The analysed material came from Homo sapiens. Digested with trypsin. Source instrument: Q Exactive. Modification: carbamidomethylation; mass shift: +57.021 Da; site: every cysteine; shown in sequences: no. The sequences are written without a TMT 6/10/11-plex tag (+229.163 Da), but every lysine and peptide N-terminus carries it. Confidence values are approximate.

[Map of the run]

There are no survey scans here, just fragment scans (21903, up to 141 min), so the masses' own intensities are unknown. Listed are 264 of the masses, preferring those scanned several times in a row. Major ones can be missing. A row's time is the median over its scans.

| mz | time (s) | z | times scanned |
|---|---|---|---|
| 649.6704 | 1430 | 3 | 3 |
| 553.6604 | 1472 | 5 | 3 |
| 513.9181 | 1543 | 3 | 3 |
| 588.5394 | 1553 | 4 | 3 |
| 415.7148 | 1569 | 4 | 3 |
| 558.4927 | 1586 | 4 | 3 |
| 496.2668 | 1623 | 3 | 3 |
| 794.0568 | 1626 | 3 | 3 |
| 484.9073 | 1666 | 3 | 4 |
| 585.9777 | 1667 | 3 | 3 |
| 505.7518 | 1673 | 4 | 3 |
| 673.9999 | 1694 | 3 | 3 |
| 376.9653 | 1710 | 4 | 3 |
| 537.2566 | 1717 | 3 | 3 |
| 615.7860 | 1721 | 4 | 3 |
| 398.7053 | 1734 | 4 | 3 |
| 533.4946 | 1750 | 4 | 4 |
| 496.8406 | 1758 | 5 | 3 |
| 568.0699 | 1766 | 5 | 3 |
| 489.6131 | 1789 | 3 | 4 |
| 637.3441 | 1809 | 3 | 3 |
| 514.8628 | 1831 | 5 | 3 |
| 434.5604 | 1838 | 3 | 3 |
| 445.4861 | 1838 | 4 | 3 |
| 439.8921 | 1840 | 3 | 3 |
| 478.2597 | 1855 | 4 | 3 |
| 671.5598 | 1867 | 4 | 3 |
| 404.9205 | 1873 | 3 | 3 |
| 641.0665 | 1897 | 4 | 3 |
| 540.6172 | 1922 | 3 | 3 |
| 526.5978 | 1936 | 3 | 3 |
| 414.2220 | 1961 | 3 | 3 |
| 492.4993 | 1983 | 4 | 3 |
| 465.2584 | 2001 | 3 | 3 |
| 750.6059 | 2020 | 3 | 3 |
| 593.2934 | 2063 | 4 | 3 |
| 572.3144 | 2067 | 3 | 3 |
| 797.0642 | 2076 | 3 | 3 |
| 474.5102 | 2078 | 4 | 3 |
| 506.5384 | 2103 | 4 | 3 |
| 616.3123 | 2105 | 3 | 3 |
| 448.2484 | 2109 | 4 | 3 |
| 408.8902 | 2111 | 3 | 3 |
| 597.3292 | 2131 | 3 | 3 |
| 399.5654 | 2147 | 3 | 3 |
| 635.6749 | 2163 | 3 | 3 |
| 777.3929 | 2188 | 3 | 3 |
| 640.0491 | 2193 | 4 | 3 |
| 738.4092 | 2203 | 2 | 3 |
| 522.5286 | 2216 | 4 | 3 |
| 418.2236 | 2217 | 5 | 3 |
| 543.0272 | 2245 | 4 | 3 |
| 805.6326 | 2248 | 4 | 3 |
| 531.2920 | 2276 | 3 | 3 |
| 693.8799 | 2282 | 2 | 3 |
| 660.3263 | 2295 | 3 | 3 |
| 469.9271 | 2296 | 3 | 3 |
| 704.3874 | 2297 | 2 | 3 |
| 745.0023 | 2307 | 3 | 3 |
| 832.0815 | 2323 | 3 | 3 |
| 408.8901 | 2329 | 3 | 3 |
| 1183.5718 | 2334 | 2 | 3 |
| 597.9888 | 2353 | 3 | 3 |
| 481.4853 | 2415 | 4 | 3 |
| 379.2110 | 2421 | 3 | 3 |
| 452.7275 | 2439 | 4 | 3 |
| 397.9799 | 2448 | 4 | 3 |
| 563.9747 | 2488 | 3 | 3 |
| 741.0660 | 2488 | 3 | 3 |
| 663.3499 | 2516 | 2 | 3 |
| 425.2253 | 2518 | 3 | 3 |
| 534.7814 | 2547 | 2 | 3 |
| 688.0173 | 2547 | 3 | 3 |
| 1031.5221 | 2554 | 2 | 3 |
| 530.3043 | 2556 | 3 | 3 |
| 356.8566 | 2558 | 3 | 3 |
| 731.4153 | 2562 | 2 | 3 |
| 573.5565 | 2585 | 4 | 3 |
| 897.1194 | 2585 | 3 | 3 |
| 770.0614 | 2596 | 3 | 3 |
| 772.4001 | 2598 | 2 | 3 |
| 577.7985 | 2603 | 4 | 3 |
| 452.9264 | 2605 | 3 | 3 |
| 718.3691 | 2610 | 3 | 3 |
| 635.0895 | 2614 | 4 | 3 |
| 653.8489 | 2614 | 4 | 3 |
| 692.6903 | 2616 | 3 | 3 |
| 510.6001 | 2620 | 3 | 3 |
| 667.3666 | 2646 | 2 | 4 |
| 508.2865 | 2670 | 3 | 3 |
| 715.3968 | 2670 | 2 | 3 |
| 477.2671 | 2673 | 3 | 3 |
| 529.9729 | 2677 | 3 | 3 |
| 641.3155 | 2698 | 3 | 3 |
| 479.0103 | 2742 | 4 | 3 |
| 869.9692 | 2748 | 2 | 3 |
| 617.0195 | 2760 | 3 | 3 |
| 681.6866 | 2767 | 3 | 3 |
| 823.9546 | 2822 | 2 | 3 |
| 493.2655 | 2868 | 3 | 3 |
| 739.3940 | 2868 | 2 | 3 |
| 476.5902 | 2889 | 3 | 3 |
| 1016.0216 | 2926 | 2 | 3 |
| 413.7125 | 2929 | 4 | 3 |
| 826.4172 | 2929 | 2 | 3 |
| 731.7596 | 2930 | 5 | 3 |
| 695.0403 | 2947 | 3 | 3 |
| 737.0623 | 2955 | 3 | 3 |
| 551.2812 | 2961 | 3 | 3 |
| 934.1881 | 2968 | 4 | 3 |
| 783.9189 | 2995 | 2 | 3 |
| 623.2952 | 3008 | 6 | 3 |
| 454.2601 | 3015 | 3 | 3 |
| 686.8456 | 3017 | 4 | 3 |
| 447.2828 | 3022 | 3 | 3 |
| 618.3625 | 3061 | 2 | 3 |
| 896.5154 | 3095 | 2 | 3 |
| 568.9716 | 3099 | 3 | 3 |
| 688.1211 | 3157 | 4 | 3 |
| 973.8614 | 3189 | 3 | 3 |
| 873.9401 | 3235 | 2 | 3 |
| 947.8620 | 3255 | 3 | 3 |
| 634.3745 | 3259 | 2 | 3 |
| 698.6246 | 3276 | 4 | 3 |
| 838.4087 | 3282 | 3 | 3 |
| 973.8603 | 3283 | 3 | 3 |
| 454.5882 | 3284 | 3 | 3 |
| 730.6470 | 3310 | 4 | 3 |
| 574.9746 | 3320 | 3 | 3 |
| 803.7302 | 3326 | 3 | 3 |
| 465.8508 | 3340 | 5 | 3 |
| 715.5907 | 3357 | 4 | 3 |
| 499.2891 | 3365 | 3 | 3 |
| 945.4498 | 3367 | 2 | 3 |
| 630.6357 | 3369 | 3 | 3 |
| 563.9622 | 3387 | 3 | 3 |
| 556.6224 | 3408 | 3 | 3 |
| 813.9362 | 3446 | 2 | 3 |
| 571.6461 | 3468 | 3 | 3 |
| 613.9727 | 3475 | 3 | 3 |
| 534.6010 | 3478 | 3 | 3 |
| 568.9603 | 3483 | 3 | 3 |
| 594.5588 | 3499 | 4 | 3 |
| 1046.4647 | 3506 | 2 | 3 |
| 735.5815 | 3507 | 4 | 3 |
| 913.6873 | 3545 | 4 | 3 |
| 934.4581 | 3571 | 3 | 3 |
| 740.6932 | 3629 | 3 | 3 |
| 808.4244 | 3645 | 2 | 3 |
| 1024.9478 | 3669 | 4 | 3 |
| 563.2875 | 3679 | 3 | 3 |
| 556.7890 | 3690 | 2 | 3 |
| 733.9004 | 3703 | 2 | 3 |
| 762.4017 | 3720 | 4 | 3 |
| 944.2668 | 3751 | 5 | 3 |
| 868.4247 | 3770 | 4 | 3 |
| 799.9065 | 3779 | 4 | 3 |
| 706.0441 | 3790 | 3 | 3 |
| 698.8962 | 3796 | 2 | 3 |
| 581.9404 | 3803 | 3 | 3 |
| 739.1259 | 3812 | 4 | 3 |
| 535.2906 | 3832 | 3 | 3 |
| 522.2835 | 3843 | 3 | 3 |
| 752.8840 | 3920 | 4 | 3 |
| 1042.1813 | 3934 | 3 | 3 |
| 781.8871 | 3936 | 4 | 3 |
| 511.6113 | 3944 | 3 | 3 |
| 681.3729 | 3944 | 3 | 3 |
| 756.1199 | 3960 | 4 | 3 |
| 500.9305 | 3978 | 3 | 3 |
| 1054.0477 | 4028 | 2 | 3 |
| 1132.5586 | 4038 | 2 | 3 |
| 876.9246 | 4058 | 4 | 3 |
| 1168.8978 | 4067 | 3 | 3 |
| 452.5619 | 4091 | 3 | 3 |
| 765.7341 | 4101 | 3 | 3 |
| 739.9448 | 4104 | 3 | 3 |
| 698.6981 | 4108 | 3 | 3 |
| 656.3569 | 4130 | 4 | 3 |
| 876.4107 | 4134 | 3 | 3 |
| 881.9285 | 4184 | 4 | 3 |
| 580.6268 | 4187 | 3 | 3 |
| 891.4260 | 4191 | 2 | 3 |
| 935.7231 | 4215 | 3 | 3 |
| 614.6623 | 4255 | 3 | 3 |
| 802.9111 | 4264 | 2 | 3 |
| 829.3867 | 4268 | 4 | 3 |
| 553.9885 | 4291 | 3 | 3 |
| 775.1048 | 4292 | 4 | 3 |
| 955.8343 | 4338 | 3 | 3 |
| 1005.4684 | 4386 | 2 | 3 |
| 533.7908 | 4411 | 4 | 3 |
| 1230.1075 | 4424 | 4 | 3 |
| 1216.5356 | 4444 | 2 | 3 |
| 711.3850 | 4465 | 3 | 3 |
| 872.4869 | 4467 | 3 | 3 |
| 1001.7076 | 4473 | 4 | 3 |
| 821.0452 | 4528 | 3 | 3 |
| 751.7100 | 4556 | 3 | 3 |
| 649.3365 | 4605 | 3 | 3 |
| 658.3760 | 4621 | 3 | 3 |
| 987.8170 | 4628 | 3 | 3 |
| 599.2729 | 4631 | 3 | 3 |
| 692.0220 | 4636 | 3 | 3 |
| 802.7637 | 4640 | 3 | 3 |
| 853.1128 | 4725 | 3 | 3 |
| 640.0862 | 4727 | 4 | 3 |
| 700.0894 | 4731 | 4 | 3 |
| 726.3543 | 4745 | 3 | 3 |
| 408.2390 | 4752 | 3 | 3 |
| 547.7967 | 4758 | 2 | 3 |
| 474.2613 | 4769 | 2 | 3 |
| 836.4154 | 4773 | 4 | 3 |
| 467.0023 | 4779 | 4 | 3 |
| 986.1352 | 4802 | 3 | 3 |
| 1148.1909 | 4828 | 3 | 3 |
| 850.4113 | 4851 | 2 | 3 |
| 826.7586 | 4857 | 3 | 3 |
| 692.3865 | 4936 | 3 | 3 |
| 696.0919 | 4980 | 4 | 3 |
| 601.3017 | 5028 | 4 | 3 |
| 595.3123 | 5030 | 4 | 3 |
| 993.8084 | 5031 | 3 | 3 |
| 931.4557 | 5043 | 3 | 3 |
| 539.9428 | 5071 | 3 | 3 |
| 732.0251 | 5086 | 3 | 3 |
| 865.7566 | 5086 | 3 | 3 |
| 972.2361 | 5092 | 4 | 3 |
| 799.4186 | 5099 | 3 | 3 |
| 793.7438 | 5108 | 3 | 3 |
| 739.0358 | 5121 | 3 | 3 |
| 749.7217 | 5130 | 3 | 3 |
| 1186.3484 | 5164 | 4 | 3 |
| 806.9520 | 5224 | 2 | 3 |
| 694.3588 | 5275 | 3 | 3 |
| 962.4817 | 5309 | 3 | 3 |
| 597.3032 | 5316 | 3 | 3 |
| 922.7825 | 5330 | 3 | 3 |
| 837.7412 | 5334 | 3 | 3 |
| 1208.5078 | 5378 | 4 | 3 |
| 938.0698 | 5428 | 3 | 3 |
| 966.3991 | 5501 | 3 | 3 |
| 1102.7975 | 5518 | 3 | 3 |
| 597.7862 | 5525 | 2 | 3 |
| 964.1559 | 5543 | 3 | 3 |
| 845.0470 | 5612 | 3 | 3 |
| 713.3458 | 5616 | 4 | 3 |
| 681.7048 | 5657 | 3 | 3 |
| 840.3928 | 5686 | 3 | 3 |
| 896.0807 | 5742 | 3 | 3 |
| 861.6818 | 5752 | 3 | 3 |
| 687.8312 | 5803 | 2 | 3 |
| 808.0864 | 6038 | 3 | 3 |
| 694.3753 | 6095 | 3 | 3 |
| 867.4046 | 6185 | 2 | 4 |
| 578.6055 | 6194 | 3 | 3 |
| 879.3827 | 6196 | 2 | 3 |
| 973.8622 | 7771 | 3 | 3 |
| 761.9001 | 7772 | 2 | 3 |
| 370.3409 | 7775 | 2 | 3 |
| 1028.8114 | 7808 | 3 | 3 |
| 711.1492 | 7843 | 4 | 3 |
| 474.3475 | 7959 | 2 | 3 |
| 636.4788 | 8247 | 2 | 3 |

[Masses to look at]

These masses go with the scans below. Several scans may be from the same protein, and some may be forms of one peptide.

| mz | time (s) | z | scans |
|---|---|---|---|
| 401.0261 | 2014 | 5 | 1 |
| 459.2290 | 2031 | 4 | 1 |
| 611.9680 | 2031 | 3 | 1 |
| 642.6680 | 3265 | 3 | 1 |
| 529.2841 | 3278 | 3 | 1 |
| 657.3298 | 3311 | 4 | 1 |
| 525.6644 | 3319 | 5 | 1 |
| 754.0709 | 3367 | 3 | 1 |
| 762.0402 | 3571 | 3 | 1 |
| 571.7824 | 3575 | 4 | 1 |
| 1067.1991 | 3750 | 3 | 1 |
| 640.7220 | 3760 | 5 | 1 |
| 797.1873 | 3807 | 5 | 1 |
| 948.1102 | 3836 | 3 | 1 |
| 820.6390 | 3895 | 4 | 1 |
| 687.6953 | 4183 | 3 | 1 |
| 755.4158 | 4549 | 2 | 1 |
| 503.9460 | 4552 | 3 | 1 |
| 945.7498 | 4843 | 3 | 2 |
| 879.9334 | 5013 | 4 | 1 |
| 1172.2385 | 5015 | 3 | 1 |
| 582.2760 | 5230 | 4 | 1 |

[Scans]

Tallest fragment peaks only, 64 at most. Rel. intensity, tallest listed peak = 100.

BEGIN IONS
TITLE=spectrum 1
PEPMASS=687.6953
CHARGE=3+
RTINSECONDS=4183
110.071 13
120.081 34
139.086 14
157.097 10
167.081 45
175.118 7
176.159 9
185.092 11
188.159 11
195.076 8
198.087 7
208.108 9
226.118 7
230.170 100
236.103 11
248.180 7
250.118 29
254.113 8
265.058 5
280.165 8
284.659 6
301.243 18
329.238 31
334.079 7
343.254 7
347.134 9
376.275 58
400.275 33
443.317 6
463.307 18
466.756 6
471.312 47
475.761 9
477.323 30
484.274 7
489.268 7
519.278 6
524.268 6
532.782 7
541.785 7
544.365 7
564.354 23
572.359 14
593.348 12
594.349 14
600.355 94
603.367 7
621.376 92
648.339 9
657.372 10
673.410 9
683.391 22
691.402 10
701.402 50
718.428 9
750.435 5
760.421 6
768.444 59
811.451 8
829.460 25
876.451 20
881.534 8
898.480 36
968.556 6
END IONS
First choice: VAAETQS(ph)PSLFGSTK (98%)
Annotated peaks:
  120.081 imm F
  157.097 int. PS-CO
  167.081 int. PS-H2O
  185.092 int. PS
  230.170 tag ion
  265.058 int. S(ph)P
  301.243 a1
  329.238 b1
  376.275 y1
  400.275 b2
  443.317 a3
  471.312 b3
  477.323 y2
  564.354 y3
  572.359 a4
  600.355 b4
  603.367 y4-H2O
  621.376 y4
  673.410 a5
  683.391 b5-H2O
  701.402 b5
  750.435 y5-H2O
  768.444 y5
  811.451 b6-H2O
  829.460 b6
  881.534 y6
  898.480 b7-H3PO4
  968.556 y7

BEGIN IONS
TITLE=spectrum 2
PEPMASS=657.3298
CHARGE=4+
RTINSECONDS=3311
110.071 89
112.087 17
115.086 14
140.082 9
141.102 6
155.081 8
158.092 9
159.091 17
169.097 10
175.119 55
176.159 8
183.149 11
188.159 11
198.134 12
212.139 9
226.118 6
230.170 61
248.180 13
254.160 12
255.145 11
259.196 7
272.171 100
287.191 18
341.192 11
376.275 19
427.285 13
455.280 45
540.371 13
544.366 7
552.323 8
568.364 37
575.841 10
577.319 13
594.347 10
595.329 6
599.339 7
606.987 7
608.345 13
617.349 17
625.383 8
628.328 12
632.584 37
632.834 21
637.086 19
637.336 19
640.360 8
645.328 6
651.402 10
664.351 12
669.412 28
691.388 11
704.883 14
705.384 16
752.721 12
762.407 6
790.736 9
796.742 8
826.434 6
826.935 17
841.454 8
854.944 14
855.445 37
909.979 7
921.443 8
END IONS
First choice: GPALTPIRDEEWGGHSPRS(ph)PR via the M+2 peak (90%) / GPALTPIRDEEWGGHS(ph)PRSPR via the M+2 peak (5%)
The fragments leave the site open.
Annotated peaks (first sequence):
  110.071 imm H
  112.087 imm R-NH3
  141.102 int. PA-CO
  158.092 y1-NH3
  159.091 imm W
  169.097 int. PA
  175.119 y1
  230.170 tag ion
  254.160 y2-H2O
  255.145 y2-NH3
  259.196 a1
  272.171 y2
  287.191 b1
  341.192 y3-H3PO4
  427.285 a3
  455.280 b3
  540.371 a4
  568.364 b4
  575.841 b9++
  594.347 y5-H3PO4
  640.360 b10++
  651.402 b5-H2O
  669.412 b5
  704.883 b11++
  705.384 b11++ isotope
  826.434 b13++
  826.935 b13++ isotope
  854.944 b14++
  855.445 b14++ isotope

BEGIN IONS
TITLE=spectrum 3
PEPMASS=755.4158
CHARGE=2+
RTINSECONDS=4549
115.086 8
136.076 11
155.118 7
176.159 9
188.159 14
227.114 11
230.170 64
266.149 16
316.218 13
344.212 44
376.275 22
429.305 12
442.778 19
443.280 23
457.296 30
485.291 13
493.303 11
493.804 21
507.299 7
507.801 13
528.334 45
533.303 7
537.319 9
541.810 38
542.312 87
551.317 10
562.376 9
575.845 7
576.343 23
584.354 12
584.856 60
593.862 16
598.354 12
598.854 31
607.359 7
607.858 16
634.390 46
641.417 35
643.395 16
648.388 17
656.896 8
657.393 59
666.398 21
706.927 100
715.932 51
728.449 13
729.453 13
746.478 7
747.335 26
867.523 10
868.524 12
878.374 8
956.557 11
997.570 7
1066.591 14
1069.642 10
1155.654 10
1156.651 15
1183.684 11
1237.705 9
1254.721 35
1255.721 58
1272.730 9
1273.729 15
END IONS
First choice: NLALSRES(ph)LVV (99%)
Annotated peaks:
  230.170 tag ion
  316.218 a1
  344.212 b1
  429.305 a2
  442.778 b6++
  457.296 b2
  507.299 b7++
  528.334 b3
  541.810 b8-H3PO4++
  598.354 b9-H3PO4++
  641.417 b4
  728.449 b5
  867.523 b6-NH3

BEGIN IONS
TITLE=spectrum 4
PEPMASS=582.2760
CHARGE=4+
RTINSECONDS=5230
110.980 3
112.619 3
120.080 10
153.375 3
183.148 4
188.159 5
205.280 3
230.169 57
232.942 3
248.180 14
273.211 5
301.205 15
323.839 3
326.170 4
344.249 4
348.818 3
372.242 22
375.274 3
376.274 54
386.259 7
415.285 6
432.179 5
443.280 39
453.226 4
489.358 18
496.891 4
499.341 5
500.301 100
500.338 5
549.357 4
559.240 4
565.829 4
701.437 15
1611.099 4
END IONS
First choice: no peptide assigned

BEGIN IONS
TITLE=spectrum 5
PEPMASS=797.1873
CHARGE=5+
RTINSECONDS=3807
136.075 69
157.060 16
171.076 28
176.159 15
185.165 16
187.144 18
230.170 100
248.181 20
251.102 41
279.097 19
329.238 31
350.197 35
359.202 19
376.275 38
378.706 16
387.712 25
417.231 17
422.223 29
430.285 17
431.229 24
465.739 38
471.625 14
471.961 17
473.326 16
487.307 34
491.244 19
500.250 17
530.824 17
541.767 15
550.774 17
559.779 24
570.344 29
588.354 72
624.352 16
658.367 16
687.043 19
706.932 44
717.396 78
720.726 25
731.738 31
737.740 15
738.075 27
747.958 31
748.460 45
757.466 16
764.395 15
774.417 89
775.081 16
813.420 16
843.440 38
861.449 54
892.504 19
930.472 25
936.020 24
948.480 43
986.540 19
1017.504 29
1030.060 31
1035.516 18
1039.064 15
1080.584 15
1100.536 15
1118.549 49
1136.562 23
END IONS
First choice: VTGTEGSSSTLVDYTSTSSTGGS(ph)PVRKS(ph)EEK (20%) / VTGTEGSSSTLVDYT(ph)STSSTGGSPVRKS(ph)EEK (20%) / VTGTEGSSSTLVDY(ph)TSTSSTGGSPVRKS(ph)EEK (15%)
The fragments leave the site open.
Annotated peaks (first sequence):
  136.075 imm Y
  230.170 tag ion
  251.102 int. DY-CO
  279.097 int. DY
  329.238 b1
  376.275 y1
  430.285 b2
  487.307 b3
  530.824 y5-H3PO4++
  570.344 b4-H2O
  588.354 b4
  706.932 y8-H3PO4++
  717.396 b5
  774.417 b6
  843.440 b7-H2O
  861.449 b7
  930.472 b8-H2O
  948.480 b8
  1017.504 b9-H2O
  1035.516 b9
  1118.549 b10-H2O
  1136.562 b10

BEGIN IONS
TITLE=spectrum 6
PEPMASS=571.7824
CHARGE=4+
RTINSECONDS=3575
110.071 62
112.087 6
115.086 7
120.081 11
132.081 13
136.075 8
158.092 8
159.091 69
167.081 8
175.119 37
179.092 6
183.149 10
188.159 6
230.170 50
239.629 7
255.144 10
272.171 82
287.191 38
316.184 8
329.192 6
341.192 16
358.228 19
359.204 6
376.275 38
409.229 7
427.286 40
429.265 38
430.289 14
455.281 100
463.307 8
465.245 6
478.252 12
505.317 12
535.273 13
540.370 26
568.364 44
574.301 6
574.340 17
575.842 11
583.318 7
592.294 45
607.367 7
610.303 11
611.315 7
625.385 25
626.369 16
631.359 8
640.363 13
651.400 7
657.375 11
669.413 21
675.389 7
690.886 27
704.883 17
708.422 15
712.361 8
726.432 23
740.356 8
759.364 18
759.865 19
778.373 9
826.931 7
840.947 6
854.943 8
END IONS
First choice: GPALTPIRDEEWGGHS(ph)PR (99%)
Annotated peaks:
  110.071 imm H
  112.087 imm R-NH3
  158.092 y1-NH3
  159.091 imm W
  175.119 y1
  230.170 tag ion
  239.629 y4-H3PO4++
  255.144 y2-NH3
  272.171 y2
  287.191 b1
  341.192 y3-H3PO4
  427.286 a3
  455.281 b3
  478.252 y4-H3PO4
  535.273 y5-H3PO4
  540.370 a4
  568.364 b4
  575.842 b9++
  592.294 y6-H3PO4
  611.315 int. PIRDE
  631.359 b10-H2O++
  640.363 b10++
  651.400 b5-H2O
  669.413 b5
  704.883 b11++
  740.356 int. PIRDEE
  759.364 y13-H3PO4++
  759.865 y13-H3PO4++ isotope
  778.373 y7-H3PO4
  854.943 b14++

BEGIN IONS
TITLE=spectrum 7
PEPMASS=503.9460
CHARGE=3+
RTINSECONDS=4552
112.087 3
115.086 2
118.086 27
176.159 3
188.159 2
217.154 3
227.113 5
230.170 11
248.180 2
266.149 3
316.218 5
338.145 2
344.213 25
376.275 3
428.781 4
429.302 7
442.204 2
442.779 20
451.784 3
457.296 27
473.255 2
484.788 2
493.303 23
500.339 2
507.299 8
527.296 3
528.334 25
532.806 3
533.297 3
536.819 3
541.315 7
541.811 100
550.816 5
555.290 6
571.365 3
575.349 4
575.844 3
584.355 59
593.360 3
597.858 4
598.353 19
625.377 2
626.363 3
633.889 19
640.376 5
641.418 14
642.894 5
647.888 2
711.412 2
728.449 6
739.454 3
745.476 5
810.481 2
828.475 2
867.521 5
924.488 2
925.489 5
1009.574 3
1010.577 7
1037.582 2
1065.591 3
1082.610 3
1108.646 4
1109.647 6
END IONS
Same neutral mass as scan 3, at another charge and at about the same time. The peaks in common include scan 3's b1, b2, b3, b4, b5, b6++ and b7++.
First choice: NLALSRES(ph)LVV (99%)
Annotated peaks:
  112.087 imm R-NH3
  118.086 y1
  217.154 y2
  230.170 tag ion
  316.218 a1
  344.213 b1
  429.302 a2
  442.779 b6++
  457.296 b2
  500.339 a3
  507.299 b7++
  528.334 b3
  541.811 b8-H3PO4++
  598.353 b9-H3PO4++
  641.418 b4
  647.888 b10-H3PO4++
  728.449 b5
  867.521 b6-NH3
  1082.610 b8-H3PO4

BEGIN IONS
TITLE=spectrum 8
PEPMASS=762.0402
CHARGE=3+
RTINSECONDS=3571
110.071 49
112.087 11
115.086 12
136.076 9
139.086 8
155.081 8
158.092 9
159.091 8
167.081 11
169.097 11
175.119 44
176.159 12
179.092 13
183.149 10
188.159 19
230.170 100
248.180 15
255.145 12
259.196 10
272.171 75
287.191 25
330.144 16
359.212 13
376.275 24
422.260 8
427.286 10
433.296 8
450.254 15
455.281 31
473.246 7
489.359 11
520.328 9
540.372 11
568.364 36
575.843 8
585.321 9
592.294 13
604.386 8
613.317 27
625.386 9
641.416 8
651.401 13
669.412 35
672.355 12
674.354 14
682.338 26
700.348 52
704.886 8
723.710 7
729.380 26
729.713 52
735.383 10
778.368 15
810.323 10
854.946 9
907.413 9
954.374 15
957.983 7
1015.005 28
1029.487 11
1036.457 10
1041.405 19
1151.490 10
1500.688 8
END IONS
The same neutral mass as scan 6, in a different charge state and at about the same time. The peaks in common include that scan's b3, b4, b5, b9++, b11++, b14++, y1 and y2.
First choice: GPALTPIRDEEWGGHS(ph)PR (99%)
Annotated peaks:
  110.071 imm H
  112.087 imm R-NH3
  158.092 y1-NH3
  159.091 imm W
  169.097 int. PA
  175.119 y1
  230.170 tag ion
  255.145 y2-NH3
  259.196 a1
  272.171 y2
  287.191 b1
  427.286 a3
  455.281 b3
  540.372 a4
  568.364 b4
  575.843 b9++
  592.294 y6-H3PO4
  641.416 a5
  651.401 b5-H2O
  669.412 b5
  704.886 b11++
  729.380 parent-H3PO4+++
  729.713 parent-H3PO4+++ isotope
  778.368 y7-H3PO4
  854.946 b14++
  907.413 y8-H3PO4
  957.983 b16-H3PO4++
  1036.457 y9-H3PO4
  1151.490 y10-H3PO4

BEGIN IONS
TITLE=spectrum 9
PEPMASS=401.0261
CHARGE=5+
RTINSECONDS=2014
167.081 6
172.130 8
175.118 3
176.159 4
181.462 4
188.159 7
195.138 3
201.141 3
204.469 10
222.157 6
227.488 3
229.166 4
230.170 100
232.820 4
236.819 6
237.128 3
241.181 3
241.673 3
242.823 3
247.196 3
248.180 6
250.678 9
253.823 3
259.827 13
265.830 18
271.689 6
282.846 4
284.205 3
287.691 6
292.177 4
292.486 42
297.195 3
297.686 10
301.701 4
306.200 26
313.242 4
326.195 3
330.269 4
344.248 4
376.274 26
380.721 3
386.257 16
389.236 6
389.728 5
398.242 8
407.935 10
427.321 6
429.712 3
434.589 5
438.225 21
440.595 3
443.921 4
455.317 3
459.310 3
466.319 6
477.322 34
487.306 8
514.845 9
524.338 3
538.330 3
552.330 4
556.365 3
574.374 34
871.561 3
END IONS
First choice: RRS(ph)PS(ph)PKPTK (99%)
Annotated peaks:
  181.462 b2+++
  230.170 tag ion
  237.128 b3+++
  271.689 b2++
  287.691 y3++
  306.200 b3-H3PO4++
  376.274 y1
  438.225 b5-H3PO4++
  459.310 y2-H2O
  466.319 y4++
  477.322 y2
  514.845 y5++
  556.365 y3-H2O
  574.374 y3

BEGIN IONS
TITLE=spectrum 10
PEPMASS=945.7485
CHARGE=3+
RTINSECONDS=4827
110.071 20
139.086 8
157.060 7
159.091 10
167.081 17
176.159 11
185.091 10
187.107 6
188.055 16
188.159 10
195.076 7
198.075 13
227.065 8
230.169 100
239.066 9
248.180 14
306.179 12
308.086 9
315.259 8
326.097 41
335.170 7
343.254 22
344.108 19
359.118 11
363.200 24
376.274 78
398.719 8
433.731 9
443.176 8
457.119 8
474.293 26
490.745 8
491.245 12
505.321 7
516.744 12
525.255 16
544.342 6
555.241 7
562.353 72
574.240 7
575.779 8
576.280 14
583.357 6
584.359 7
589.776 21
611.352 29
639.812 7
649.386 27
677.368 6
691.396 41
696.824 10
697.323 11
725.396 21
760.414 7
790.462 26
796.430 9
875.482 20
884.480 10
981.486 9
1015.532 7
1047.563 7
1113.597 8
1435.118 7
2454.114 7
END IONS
First choice: LMHNAS(ph)DS(ph)EVDQDDVVEWK (99%)
Annotated peaks:
  110.071 imm H
  159.091 imm W
  230.169 tag ion
  306.179 b3++
  315.259 a1
  343.254 b1
  359.118 int. DQD
  363.200 b4++
  376.274 y1
  398.719 b5++
  474.293 b2
  490.745 b7-H3PO4++
  544.342 y2-H2O
  562.353 y2
  574.240 b8-H3PO4++
  583.357 a3
  611.352 b3
  691.396 y3
  725.396 b4
  790.462 y4
  796.430 b5

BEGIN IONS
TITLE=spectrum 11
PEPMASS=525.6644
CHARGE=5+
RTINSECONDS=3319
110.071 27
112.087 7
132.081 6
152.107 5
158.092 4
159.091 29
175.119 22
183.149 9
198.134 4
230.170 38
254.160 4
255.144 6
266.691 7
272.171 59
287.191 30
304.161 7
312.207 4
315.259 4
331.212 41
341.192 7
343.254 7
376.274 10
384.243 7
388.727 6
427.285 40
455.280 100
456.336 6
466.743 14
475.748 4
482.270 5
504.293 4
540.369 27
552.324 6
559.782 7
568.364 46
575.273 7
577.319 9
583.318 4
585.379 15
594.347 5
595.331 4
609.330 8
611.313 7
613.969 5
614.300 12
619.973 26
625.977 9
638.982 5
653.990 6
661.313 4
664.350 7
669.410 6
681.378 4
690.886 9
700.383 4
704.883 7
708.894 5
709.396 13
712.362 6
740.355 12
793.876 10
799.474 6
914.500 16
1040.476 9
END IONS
Against scan 6, this peptide measures about 340.19 Da heavier. The peaks in common include that scan's b1, b3, b4, b5, b11++, y1 and y2.
First choice: GPALTPIRDEEWGGHSPRS(ph)PR (95%) / GPALTPIRDEEWGGHS(ph)PRSPR (5%)
The fragments leave the site open.
Annotated peaks (first sequence):
  110.071 imm H
  112.087 imm R-NH3
  158.092 y1-NH3
  159.091 imm W
  175.119 y1
  230.170 tag ion
  254.160 y2-H2O
  255.144 y2-NH3
  272.171 y2
  287.191 b1
  341.192 y3-H3PO4
  384.243 b2
  427.285 a3
  455.280 b3
  466.743 y9-H3PO4++
  482.270 int. PIRD
  540.369 a4
  559.782 y10-H3PO4++
  568.364 b4
  594.347 y5-H3PO4
  611.313 int. PIRDE
  669.410 b5
  681.378 y6-H3PO4
  704.883 b11++
  740.355 int. PIRDEE

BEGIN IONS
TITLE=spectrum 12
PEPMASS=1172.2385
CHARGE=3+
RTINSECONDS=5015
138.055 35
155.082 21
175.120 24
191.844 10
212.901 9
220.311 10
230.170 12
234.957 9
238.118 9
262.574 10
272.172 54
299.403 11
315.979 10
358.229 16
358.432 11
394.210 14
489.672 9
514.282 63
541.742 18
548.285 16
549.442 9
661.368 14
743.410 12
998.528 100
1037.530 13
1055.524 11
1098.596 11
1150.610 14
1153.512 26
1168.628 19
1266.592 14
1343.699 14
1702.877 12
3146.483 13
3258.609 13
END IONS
First choice: QSS(ph)PSTNAALPGPPAQLMDSSAVPGTALGTEPR (70%) / QS(ph)SPSTNAALPGPPAQLMDSSAVPGTALGTEPR (15%)
The fragments leave the site open.
Annotated peaks (first sequence):
  155.082 int. PG
  175.120 y1
  230.170 tag ion
  272.172 y2
  358.229 b1
  394.210 int. PPAQ
  514.282 b3-H3PO4
  548.285 int. PGPPAQ
  743.410 y7
  998.528 y10
  1055.524 b9-H3PO4
  1153.512 b9
  1168.628 y12
  1266.592 b10

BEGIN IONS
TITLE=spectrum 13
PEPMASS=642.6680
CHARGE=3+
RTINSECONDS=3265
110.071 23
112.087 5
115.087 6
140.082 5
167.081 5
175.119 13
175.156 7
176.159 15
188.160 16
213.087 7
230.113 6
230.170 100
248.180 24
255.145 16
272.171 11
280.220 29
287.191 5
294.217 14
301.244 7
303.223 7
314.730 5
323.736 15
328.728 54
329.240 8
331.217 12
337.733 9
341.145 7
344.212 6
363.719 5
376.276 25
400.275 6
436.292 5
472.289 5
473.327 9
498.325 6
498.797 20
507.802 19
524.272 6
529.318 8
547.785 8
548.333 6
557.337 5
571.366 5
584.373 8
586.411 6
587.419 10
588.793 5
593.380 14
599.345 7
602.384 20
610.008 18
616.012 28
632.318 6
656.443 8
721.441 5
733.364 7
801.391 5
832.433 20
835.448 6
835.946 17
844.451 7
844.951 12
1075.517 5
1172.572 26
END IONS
First choice: KS(ph)PGADVTCSLPR (99%)
Annotated peaks:
  112.087 imm R-NH3
  175.119 y1
  230.170 tag ion
  255.145 y2-NH3
  272.171 y2
  294.217 b1++
  328.728 b2-H3PO4++
  341.145 int. PGAD
  472.289 y4
  498.797 b6-H3PO4++
  547.785 b6++
  548.333 b7-H3PO4++
  610.008 parent-H3PO4+++
  632.318 y5
  656.443 b2-H3PO4
  733.364 y6
  832.433 y7
  1075.517 y10
  1172.572 y11

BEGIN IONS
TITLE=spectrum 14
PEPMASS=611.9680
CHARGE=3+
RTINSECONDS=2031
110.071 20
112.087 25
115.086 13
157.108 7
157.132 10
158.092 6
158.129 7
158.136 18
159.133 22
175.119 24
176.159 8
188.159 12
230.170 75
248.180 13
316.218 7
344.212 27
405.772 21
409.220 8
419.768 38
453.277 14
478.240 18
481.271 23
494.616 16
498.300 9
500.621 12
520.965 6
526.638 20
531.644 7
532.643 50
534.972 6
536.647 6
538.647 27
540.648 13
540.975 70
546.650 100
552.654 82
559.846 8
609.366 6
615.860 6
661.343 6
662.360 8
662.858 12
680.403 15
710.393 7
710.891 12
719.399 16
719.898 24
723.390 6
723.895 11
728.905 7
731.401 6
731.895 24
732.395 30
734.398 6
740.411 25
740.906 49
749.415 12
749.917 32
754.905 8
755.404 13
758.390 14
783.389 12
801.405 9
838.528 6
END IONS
First choice: NHKPS(ph)RS(ph)FSR (80%) / NHKPS(ph)RSFS(ph)R (15%)
The fragments leave the site open.
Annotated peaks (first sequence):
  110.071 imm H
  112.087 imm R-NH3
  157.108 y1-H2O
  158.092 y1-NH3
  175.119 y1
  230.170 tag ion
  316.218 a1
  344.212 b1
  409.220 y3
  419.768 b3++
  453.277 a2
  478.240 y4-H3PO4
  481.271 b2
  838.528 b3

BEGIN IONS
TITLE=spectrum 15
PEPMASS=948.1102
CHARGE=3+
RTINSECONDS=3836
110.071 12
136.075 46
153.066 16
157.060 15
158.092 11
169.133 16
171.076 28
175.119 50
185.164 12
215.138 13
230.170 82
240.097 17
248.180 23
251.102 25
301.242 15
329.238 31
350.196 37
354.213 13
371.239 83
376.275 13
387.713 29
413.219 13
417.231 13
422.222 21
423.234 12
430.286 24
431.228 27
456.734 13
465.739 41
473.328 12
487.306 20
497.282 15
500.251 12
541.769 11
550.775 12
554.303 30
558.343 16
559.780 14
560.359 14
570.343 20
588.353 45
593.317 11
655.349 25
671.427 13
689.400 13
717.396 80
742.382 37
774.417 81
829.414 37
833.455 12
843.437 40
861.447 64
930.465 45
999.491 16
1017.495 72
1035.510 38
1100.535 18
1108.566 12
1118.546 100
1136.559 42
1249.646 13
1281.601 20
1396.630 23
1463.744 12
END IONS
First choice: VTGTEGSSSTLVDYTSTSSTGGS(ph)PVR (99%)
Annotated peaks:
  136.075 imm Y
  158.092 y1-NH3
  175.119 y1
  215.138 int. TL
  230.170 tag ion
  301.242 a1
  329.238 b1
  354.213 y3-NH3
  371.239 y3
  430.286 b2
  465.739 y10-H3PO4++
  487.306 b3
  497.282 y5-H3PO4
  554.303 y6-H3PO4
  560.359 a4
  570.343 b4-H2O
  588.353 b4
  655.349 y7-H3PO4
  689.400 a5
  717.396 b5
  742.382 y8-H3PO4
  774.417 b6
  829.414 y9-H3PO4
  833.455 a7
  843.437 b7-H2O
  861.447 b7
  930.465 b8-H2O
  1017.495 b9-H2O
  1035.510 b9
  1108.566 a10
  1118.546 b10-H2O
  1136.559 b10
  1249.646 b11
  1281.601 y13-H3PO4
  1396.630 y14-H3PO4
  1463.744 b13

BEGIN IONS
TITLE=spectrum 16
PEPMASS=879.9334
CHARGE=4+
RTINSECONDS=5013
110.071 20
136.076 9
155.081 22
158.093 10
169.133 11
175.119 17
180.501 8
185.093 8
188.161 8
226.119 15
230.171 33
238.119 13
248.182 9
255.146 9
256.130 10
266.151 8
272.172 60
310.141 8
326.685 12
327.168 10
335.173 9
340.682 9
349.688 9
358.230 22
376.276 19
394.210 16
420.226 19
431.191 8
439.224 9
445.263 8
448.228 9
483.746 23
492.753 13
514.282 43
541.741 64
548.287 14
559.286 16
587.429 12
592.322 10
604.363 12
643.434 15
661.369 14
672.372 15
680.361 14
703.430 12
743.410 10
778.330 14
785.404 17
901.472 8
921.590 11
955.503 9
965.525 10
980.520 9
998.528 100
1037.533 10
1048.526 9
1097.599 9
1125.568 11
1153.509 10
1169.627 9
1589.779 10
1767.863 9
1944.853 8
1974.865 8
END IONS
First choice: QSS(ph)PSTNAALPGPPAQLMDSSAVPGTALGTEPR via the M+2 peak (50%) / QSS(ph)PSTNAALPGPPAQ(deam)LMDSSAVPGTALGTEPR via the M+1 peak (40%)
Deamidation and a 13C precursor both add about 1 Da.
Annotated peaks (first sequence):
  158.093 y1-NH3
  175.119 y1
  230.171 tag ion
  238.119 int. PGT-H2O
  255.146 y2-NH3
  256.130 int. PGT
  266.151 int. PPA
  272.172 y2
  327.168 int. PGTA
  358.230 b1
  394.210 int. PPAQ
  420.226 int. PGPPA
  445.263 b2
  514.282 b3-H3PO4
  548.287 int. PGPPAQ
  559.286 y5
  672.372 y6
  743.410 y7
  778.330 b5-H2O
  901.472 y9
  980.520 y10-H2O
  998.528 y10
  1097.599 y11
  1153.509 b9

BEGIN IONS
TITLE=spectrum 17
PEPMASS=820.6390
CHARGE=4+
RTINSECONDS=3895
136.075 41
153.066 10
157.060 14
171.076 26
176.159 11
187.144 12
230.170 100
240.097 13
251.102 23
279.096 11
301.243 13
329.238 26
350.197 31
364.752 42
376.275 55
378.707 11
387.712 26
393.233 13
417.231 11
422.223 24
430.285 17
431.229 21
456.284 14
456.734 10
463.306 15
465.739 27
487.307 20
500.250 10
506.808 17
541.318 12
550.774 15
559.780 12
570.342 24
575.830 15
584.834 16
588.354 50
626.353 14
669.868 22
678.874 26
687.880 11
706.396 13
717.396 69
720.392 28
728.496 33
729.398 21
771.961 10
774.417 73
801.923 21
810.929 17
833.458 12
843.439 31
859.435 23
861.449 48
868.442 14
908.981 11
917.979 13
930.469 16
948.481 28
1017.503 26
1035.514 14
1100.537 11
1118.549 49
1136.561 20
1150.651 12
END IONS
First choice: VTGTEGSSSTLVDYT(ph)STSSTGGS(ph)PVRK (40%) / VTGTEGSSSTLVDY(ph)TSTSSTGGS(ph)PVRK (35%)
The fragments leave the site open.
Annotated peaks (first sequence):
  136.075 imm Y
  230.170 tag ion
  251.102 int. DY-CO
  279.096 int. DY
  301.243 a1
  329.238 b1
  364.752 y4++
  376.275 y1
  430.285 b2
  456.284 y7-H3PO4++
  487.307 b3
  506.808 y8-H3PO4++
  570.342 b4-H2O
  588.354 b4
  687.880 y12-H3PO4++
  717.396 b5
  728.496 y4
  774.417 b6
  833.458 a7
  843.439 b7-H2O
  861.449 b7
  930.469 b8-H2O
  948.481 b8
  1017.503 b9-H2O
  1035.514 b9
  1118.549 b10-H2O
  1136.561 b10

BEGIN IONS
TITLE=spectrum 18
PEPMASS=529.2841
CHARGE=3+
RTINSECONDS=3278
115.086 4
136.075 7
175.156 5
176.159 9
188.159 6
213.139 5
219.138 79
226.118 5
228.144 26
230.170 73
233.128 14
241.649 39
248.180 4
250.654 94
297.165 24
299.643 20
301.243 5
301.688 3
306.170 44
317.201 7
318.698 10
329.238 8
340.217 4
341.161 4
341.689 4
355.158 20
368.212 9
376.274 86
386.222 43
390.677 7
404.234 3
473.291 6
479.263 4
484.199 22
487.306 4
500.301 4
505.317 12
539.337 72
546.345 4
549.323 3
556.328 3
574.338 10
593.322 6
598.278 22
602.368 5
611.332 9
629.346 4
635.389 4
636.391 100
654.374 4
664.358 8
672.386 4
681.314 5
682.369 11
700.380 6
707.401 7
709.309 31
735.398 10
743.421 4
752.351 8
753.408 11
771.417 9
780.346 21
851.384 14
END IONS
First choice: SS(ph)PQAAVPYK (99%)
Annotated peaks:
  136.075 imm Y
  230.170 tag ion
  317.201 b1
  318.698 y3++
  376.274 y1
  386.222 b2-H3PO4
  484.199 b2
  539.337 y2
  611.332 b4-H3PO4
  636.391 y3
  681.314 a4
  682.369 b5-H3PO4
  709.309 b4
  752.351 a5
  753.408 b6-H3PO4
  780.346 b5
  851.384 b6

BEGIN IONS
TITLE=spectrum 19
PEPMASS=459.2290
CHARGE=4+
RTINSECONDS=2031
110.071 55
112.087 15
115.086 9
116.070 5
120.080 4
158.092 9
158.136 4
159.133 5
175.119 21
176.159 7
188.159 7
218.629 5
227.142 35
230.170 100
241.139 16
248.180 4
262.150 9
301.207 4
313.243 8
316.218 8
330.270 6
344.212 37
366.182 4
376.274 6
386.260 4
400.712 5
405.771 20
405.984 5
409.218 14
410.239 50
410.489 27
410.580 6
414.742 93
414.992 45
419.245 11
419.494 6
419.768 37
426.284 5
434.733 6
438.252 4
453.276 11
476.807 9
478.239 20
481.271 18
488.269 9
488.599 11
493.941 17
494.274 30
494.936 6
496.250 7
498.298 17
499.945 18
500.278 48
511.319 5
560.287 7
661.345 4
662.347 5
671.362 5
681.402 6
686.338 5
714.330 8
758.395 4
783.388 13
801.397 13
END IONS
First choice: NHKPS(ph)RS(ph)FSR (98%)
Annotated peaks:
  110.071 imm H
  112.087 imm R-NH3
  120.080 imm F
  158.092 y1-NH3
  175.119 y1
  230.170 tag ion
  241.139 b2++
  262.150 y2
  316.218 a1
  344.212 b1
  409.218 y3
  419.768 b3++
  434.733 parent-H3PO4++++
  453.276 a2
  478.239 y4-H3PO4
  481.271 b2

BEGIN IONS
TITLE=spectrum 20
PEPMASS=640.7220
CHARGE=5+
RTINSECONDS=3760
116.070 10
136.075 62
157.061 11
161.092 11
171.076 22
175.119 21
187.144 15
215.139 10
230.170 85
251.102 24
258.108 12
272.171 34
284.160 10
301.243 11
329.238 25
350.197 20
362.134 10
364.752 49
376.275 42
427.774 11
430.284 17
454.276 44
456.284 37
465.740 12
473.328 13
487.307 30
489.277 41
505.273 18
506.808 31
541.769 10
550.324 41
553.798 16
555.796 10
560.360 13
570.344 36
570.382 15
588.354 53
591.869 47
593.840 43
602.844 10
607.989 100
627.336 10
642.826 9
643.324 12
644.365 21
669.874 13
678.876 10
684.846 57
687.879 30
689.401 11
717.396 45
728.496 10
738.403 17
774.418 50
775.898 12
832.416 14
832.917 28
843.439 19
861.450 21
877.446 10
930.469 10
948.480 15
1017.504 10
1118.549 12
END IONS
Against scan 15, the neutral mass is about 357.26 Da heavier. Recurring here: that scan's b1, b2, b3, b4, b5, b6 and b7. Shifted by that mass: scan 15's y3 to 728.496 (y4 here).
First choice: VTGTEGSSSTLVDYTSTSSTGGS(ph)PVRK (99%)
Annotated peaks:
  136.075 imm Y
  187.144 int. TL-CO
  215.139 int. TL
  230.170 tag ion
  301.243 a1
  329.238 b1
  364.752 y4++
  376.275 y1
  427.774 y6-H3PO4++
  430.284 b2
  456.284 y7-H3PO4++
  487.307 b3
  505.273 y7++
  506.808 y8-H3PO4++
  550.324 y9-H3PO4++
  555.796 y8++
  560.360 a4
  570.344 b4-H2O
  588.354 b4
  593.840 y10-H3PO4++
  642.826 y10++
  643.324 y10++ isotope
  644.365 y11-H3PO4++
  687.879 y12-H3PO4++
  689.401 a5
  717.396 b5
  728.496 y4
  738.403 y13-H3PO4++
  774.418 b6
  843.439 b7-H2O
  861.450 b7
  877.446 y15-H3PO4++
  930.469 b8-H2O
  948.480 b8
  1017.504 b9-H2O
  1118.549 b10-H2O

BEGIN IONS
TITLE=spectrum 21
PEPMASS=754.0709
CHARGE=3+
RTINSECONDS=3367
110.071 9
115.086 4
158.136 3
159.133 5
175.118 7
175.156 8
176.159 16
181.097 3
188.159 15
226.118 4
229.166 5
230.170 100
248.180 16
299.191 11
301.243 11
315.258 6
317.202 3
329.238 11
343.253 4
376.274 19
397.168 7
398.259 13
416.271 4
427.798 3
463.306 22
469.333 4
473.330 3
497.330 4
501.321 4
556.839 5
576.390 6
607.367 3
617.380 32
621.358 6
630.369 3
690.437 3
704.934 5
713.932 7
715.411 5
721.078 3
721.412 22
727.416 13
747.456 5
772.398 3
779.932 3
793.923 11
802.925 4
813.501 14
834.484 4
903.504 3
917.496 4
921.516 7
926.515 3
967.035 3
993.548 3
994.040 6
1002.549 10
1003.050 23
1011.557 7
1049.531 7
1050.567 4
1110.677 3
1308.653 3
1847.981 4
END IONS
First choice: VS(ph)VKEEESSGNISK (99%)
Annotated peaks:
  230.170 tag ion
  301.243 a1
  329.238 b1
  376.274 y1
  398.259 b2-H3PO4
  427.798 b4-H3PO4++
  463.306 y2
  497.330 b3-H3PO4
  556.839 b6-H3PO4++
  576.390 y3
  621.358 b7-H3PO4++
  690.437 y4
  721.412 parent-H3PO4+++
  747.456 y5
  793.923 b11-H3PO4++
  834.484 y6
  903.504 y7-H2O
  917.496 y13-H3PO4++
  921.516 y7
  1050.567 y8
  1308.653 y10

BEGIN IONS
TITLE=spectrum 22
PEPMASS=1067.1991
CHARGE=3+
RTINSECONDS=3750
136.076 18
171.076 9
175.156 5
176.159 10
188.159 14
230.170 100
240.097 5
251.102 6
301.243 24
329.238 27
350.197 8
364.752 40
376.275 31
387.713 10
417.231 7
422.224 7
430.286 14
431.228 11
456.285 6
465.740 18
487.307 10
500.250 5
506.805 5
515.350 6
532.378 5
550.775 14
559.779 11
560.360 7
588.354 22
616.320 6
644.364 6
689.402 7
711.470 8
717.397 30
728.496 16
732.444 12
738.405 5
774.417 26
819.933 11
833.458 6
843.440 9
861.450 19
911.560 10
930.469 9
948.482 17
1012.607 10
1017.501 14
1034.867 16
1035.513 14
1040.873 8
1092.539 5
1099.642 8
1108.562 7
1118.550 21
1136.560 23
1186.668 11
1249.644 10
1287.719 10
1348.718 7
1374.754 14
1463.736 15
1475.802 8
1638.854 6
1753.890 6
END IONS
The same neutral mass as scan 20, in a different charge state and at about the same time. The peaks in common include that scan's b4, b5, b6, b7, b8, y1, y4 and y4++.
First choice: VTGTEGSSSTLVDYTSTSSTGGS(ph)PVRK (99%)
Annotated peaks:
  136.076 imm Y
  230.170 tag ion
  301.243 a1
  329.238 b1
  364.752 y4++
  376.275 y1
  430.286 b2
  456.285 y7-H3PO4++
  487.307 b3
  506.805 y8-H3PO4++
  515.350 y2-NH3
  532.378 y2
  560.360 a4
  588.354 b4
  644.364 y11-H3PO4++
  689.402 a5
  711.470 y4-NH3
  717.397 b5
  728.496 y4
  738.405 y13-H3PO4++
  774.417 b6
  819.933 y14-H3PO4++
  833.458 a7
  843.440 b7-H2O
  861.450 b7
  911.560 y7-H3PO4
  930.469 b8-H2O
  948.482 b8
  1012.607 y8-H3PO4
  1017.501 b9-H2O
  1035.513 b9
  1099.642 y9-H3PO4
  1108.562 a10
  1118.550 b10-H2O
  1136.560 b10
  1186.668 y10-H3PO4
  1249.644 b11
  1287.719 y11-H3PO4
  1348.718 b12
  1374.754 y12-H3PO4
  1463.736 b13
  1475.802 y13-H3PO4
  1638.854 y14-H3PO4
  1753.890 y15-H3PO4

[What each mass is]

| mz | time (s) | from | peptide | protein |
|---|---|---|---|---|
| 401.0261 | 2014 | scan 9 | RRS(ph)PS(ph)PKPTK | RNPS1 |
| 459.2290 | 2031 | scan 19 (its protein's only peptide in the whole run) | NHKPS(ph)RS(ph)FSR | SRSF3 (rests on one peptide) |
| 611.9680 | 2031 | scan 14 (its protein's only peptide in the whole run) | NHKPS(ph)RS(ph)FSR (site uncertain) | SRSF3 (rests on one peptide) |
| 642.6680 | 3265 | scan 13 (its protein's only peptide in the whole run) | KS(ph)PGADVTCSLPR | ATG2B (rests on one peptide) |
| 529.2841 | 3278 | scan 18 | SS(ph)PQAAVPYK | ADNP |
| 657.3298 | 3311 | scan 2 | GPALTPIRDEEWGGHSPRS(ph)PR via the M+2 peak (site uncertain) | LSR |
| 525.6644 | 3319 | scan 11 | GPALTPIRDEEWGGHSPRS(ph)PR (site uncertain) | LSR |
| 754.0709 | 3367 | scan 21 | VS(ph)VKEEESSGNISK | RBBP6 |
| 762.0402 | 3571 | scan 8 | GPALTPIRDEEWGGHS(ph)PR | LSR |
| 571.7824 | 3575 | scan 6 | GPALTPIRDEEWGGHS(ph)PR | LSR |
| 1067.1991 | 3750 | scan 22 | VTGTEGSSSTLVDYTSTSSTGGS(ph)PVRK | RBBP6 |
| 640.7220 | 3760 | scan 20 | VTGTEGSSSTLVDYTSTSSTGGS(ph)PVRK | RBBP6 |
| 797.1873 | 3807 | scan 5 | VTGTEGSSSTLVDYTSTSSTGGS(ph)PVRKS(ph)EEK (only a guess) | RBBP6, if the peptide is right |
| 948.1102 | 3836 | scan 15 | VTGTEGSSSTLVDYTSTSSTGGS(ph)PVR | RBBP6 |
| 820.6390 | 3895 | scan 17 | VTGTEGSSSTLVDYT(ph)STSSTGGS(ph)PVRK (only a guess) | RBBP6, if the peptide is right |
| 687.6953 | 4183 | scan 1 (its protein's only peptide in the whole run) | VAAETQS(ph)PSLFGSTK | NUP50 (rests on one peptide) |
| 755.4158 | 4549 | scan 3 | NLALSRES(ph)LVV | LSR |
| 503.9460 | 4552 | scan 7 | NLALSRES(ph)LVV | LSR |
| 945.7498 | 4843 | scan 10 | LMHNAS(ph)DS(ph)EVDQDDVVEWK | ADNP |
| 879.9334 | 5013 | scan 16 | QSS(ph)PSTNAALPGPPAQLMDSSAVPGTALGTEPR via the M+2 peak (uncertain) | RAD54L2 |
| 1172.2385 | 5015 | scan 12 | QSS(ph)PSTNAALPGPPAQLMDSSAVPGTALGTEPR (site uncertain) | RAD54L2 |
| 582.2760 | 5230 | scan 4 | unknown | - |

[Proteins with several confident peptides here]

- Scans 2, 3, 6, 7, 8 and 11: 3 peptides of Lipolysis-stimulated lipoprotein receptor (LSR, Q86X29). These scans cover residues 449-469 and 639-649 of its 649 residues.
- Scans 10 and 18: 2 peptides of Activity-dependent neuroprotector homeobox protein (ADNP, Q9H2P0). These scans cover residues 607-616 and 948-966 of its 1102 residues.
- Scans 15, 20, 21 and 22: 3 peptides of E3 ubiquitin-protein ligase RBBP6 (RBBP6, Q7Z6E9). These scans cover residues 1255-1281 and 1650-1663 of its 1792 residues. Scans 5 and 17 may belong here too.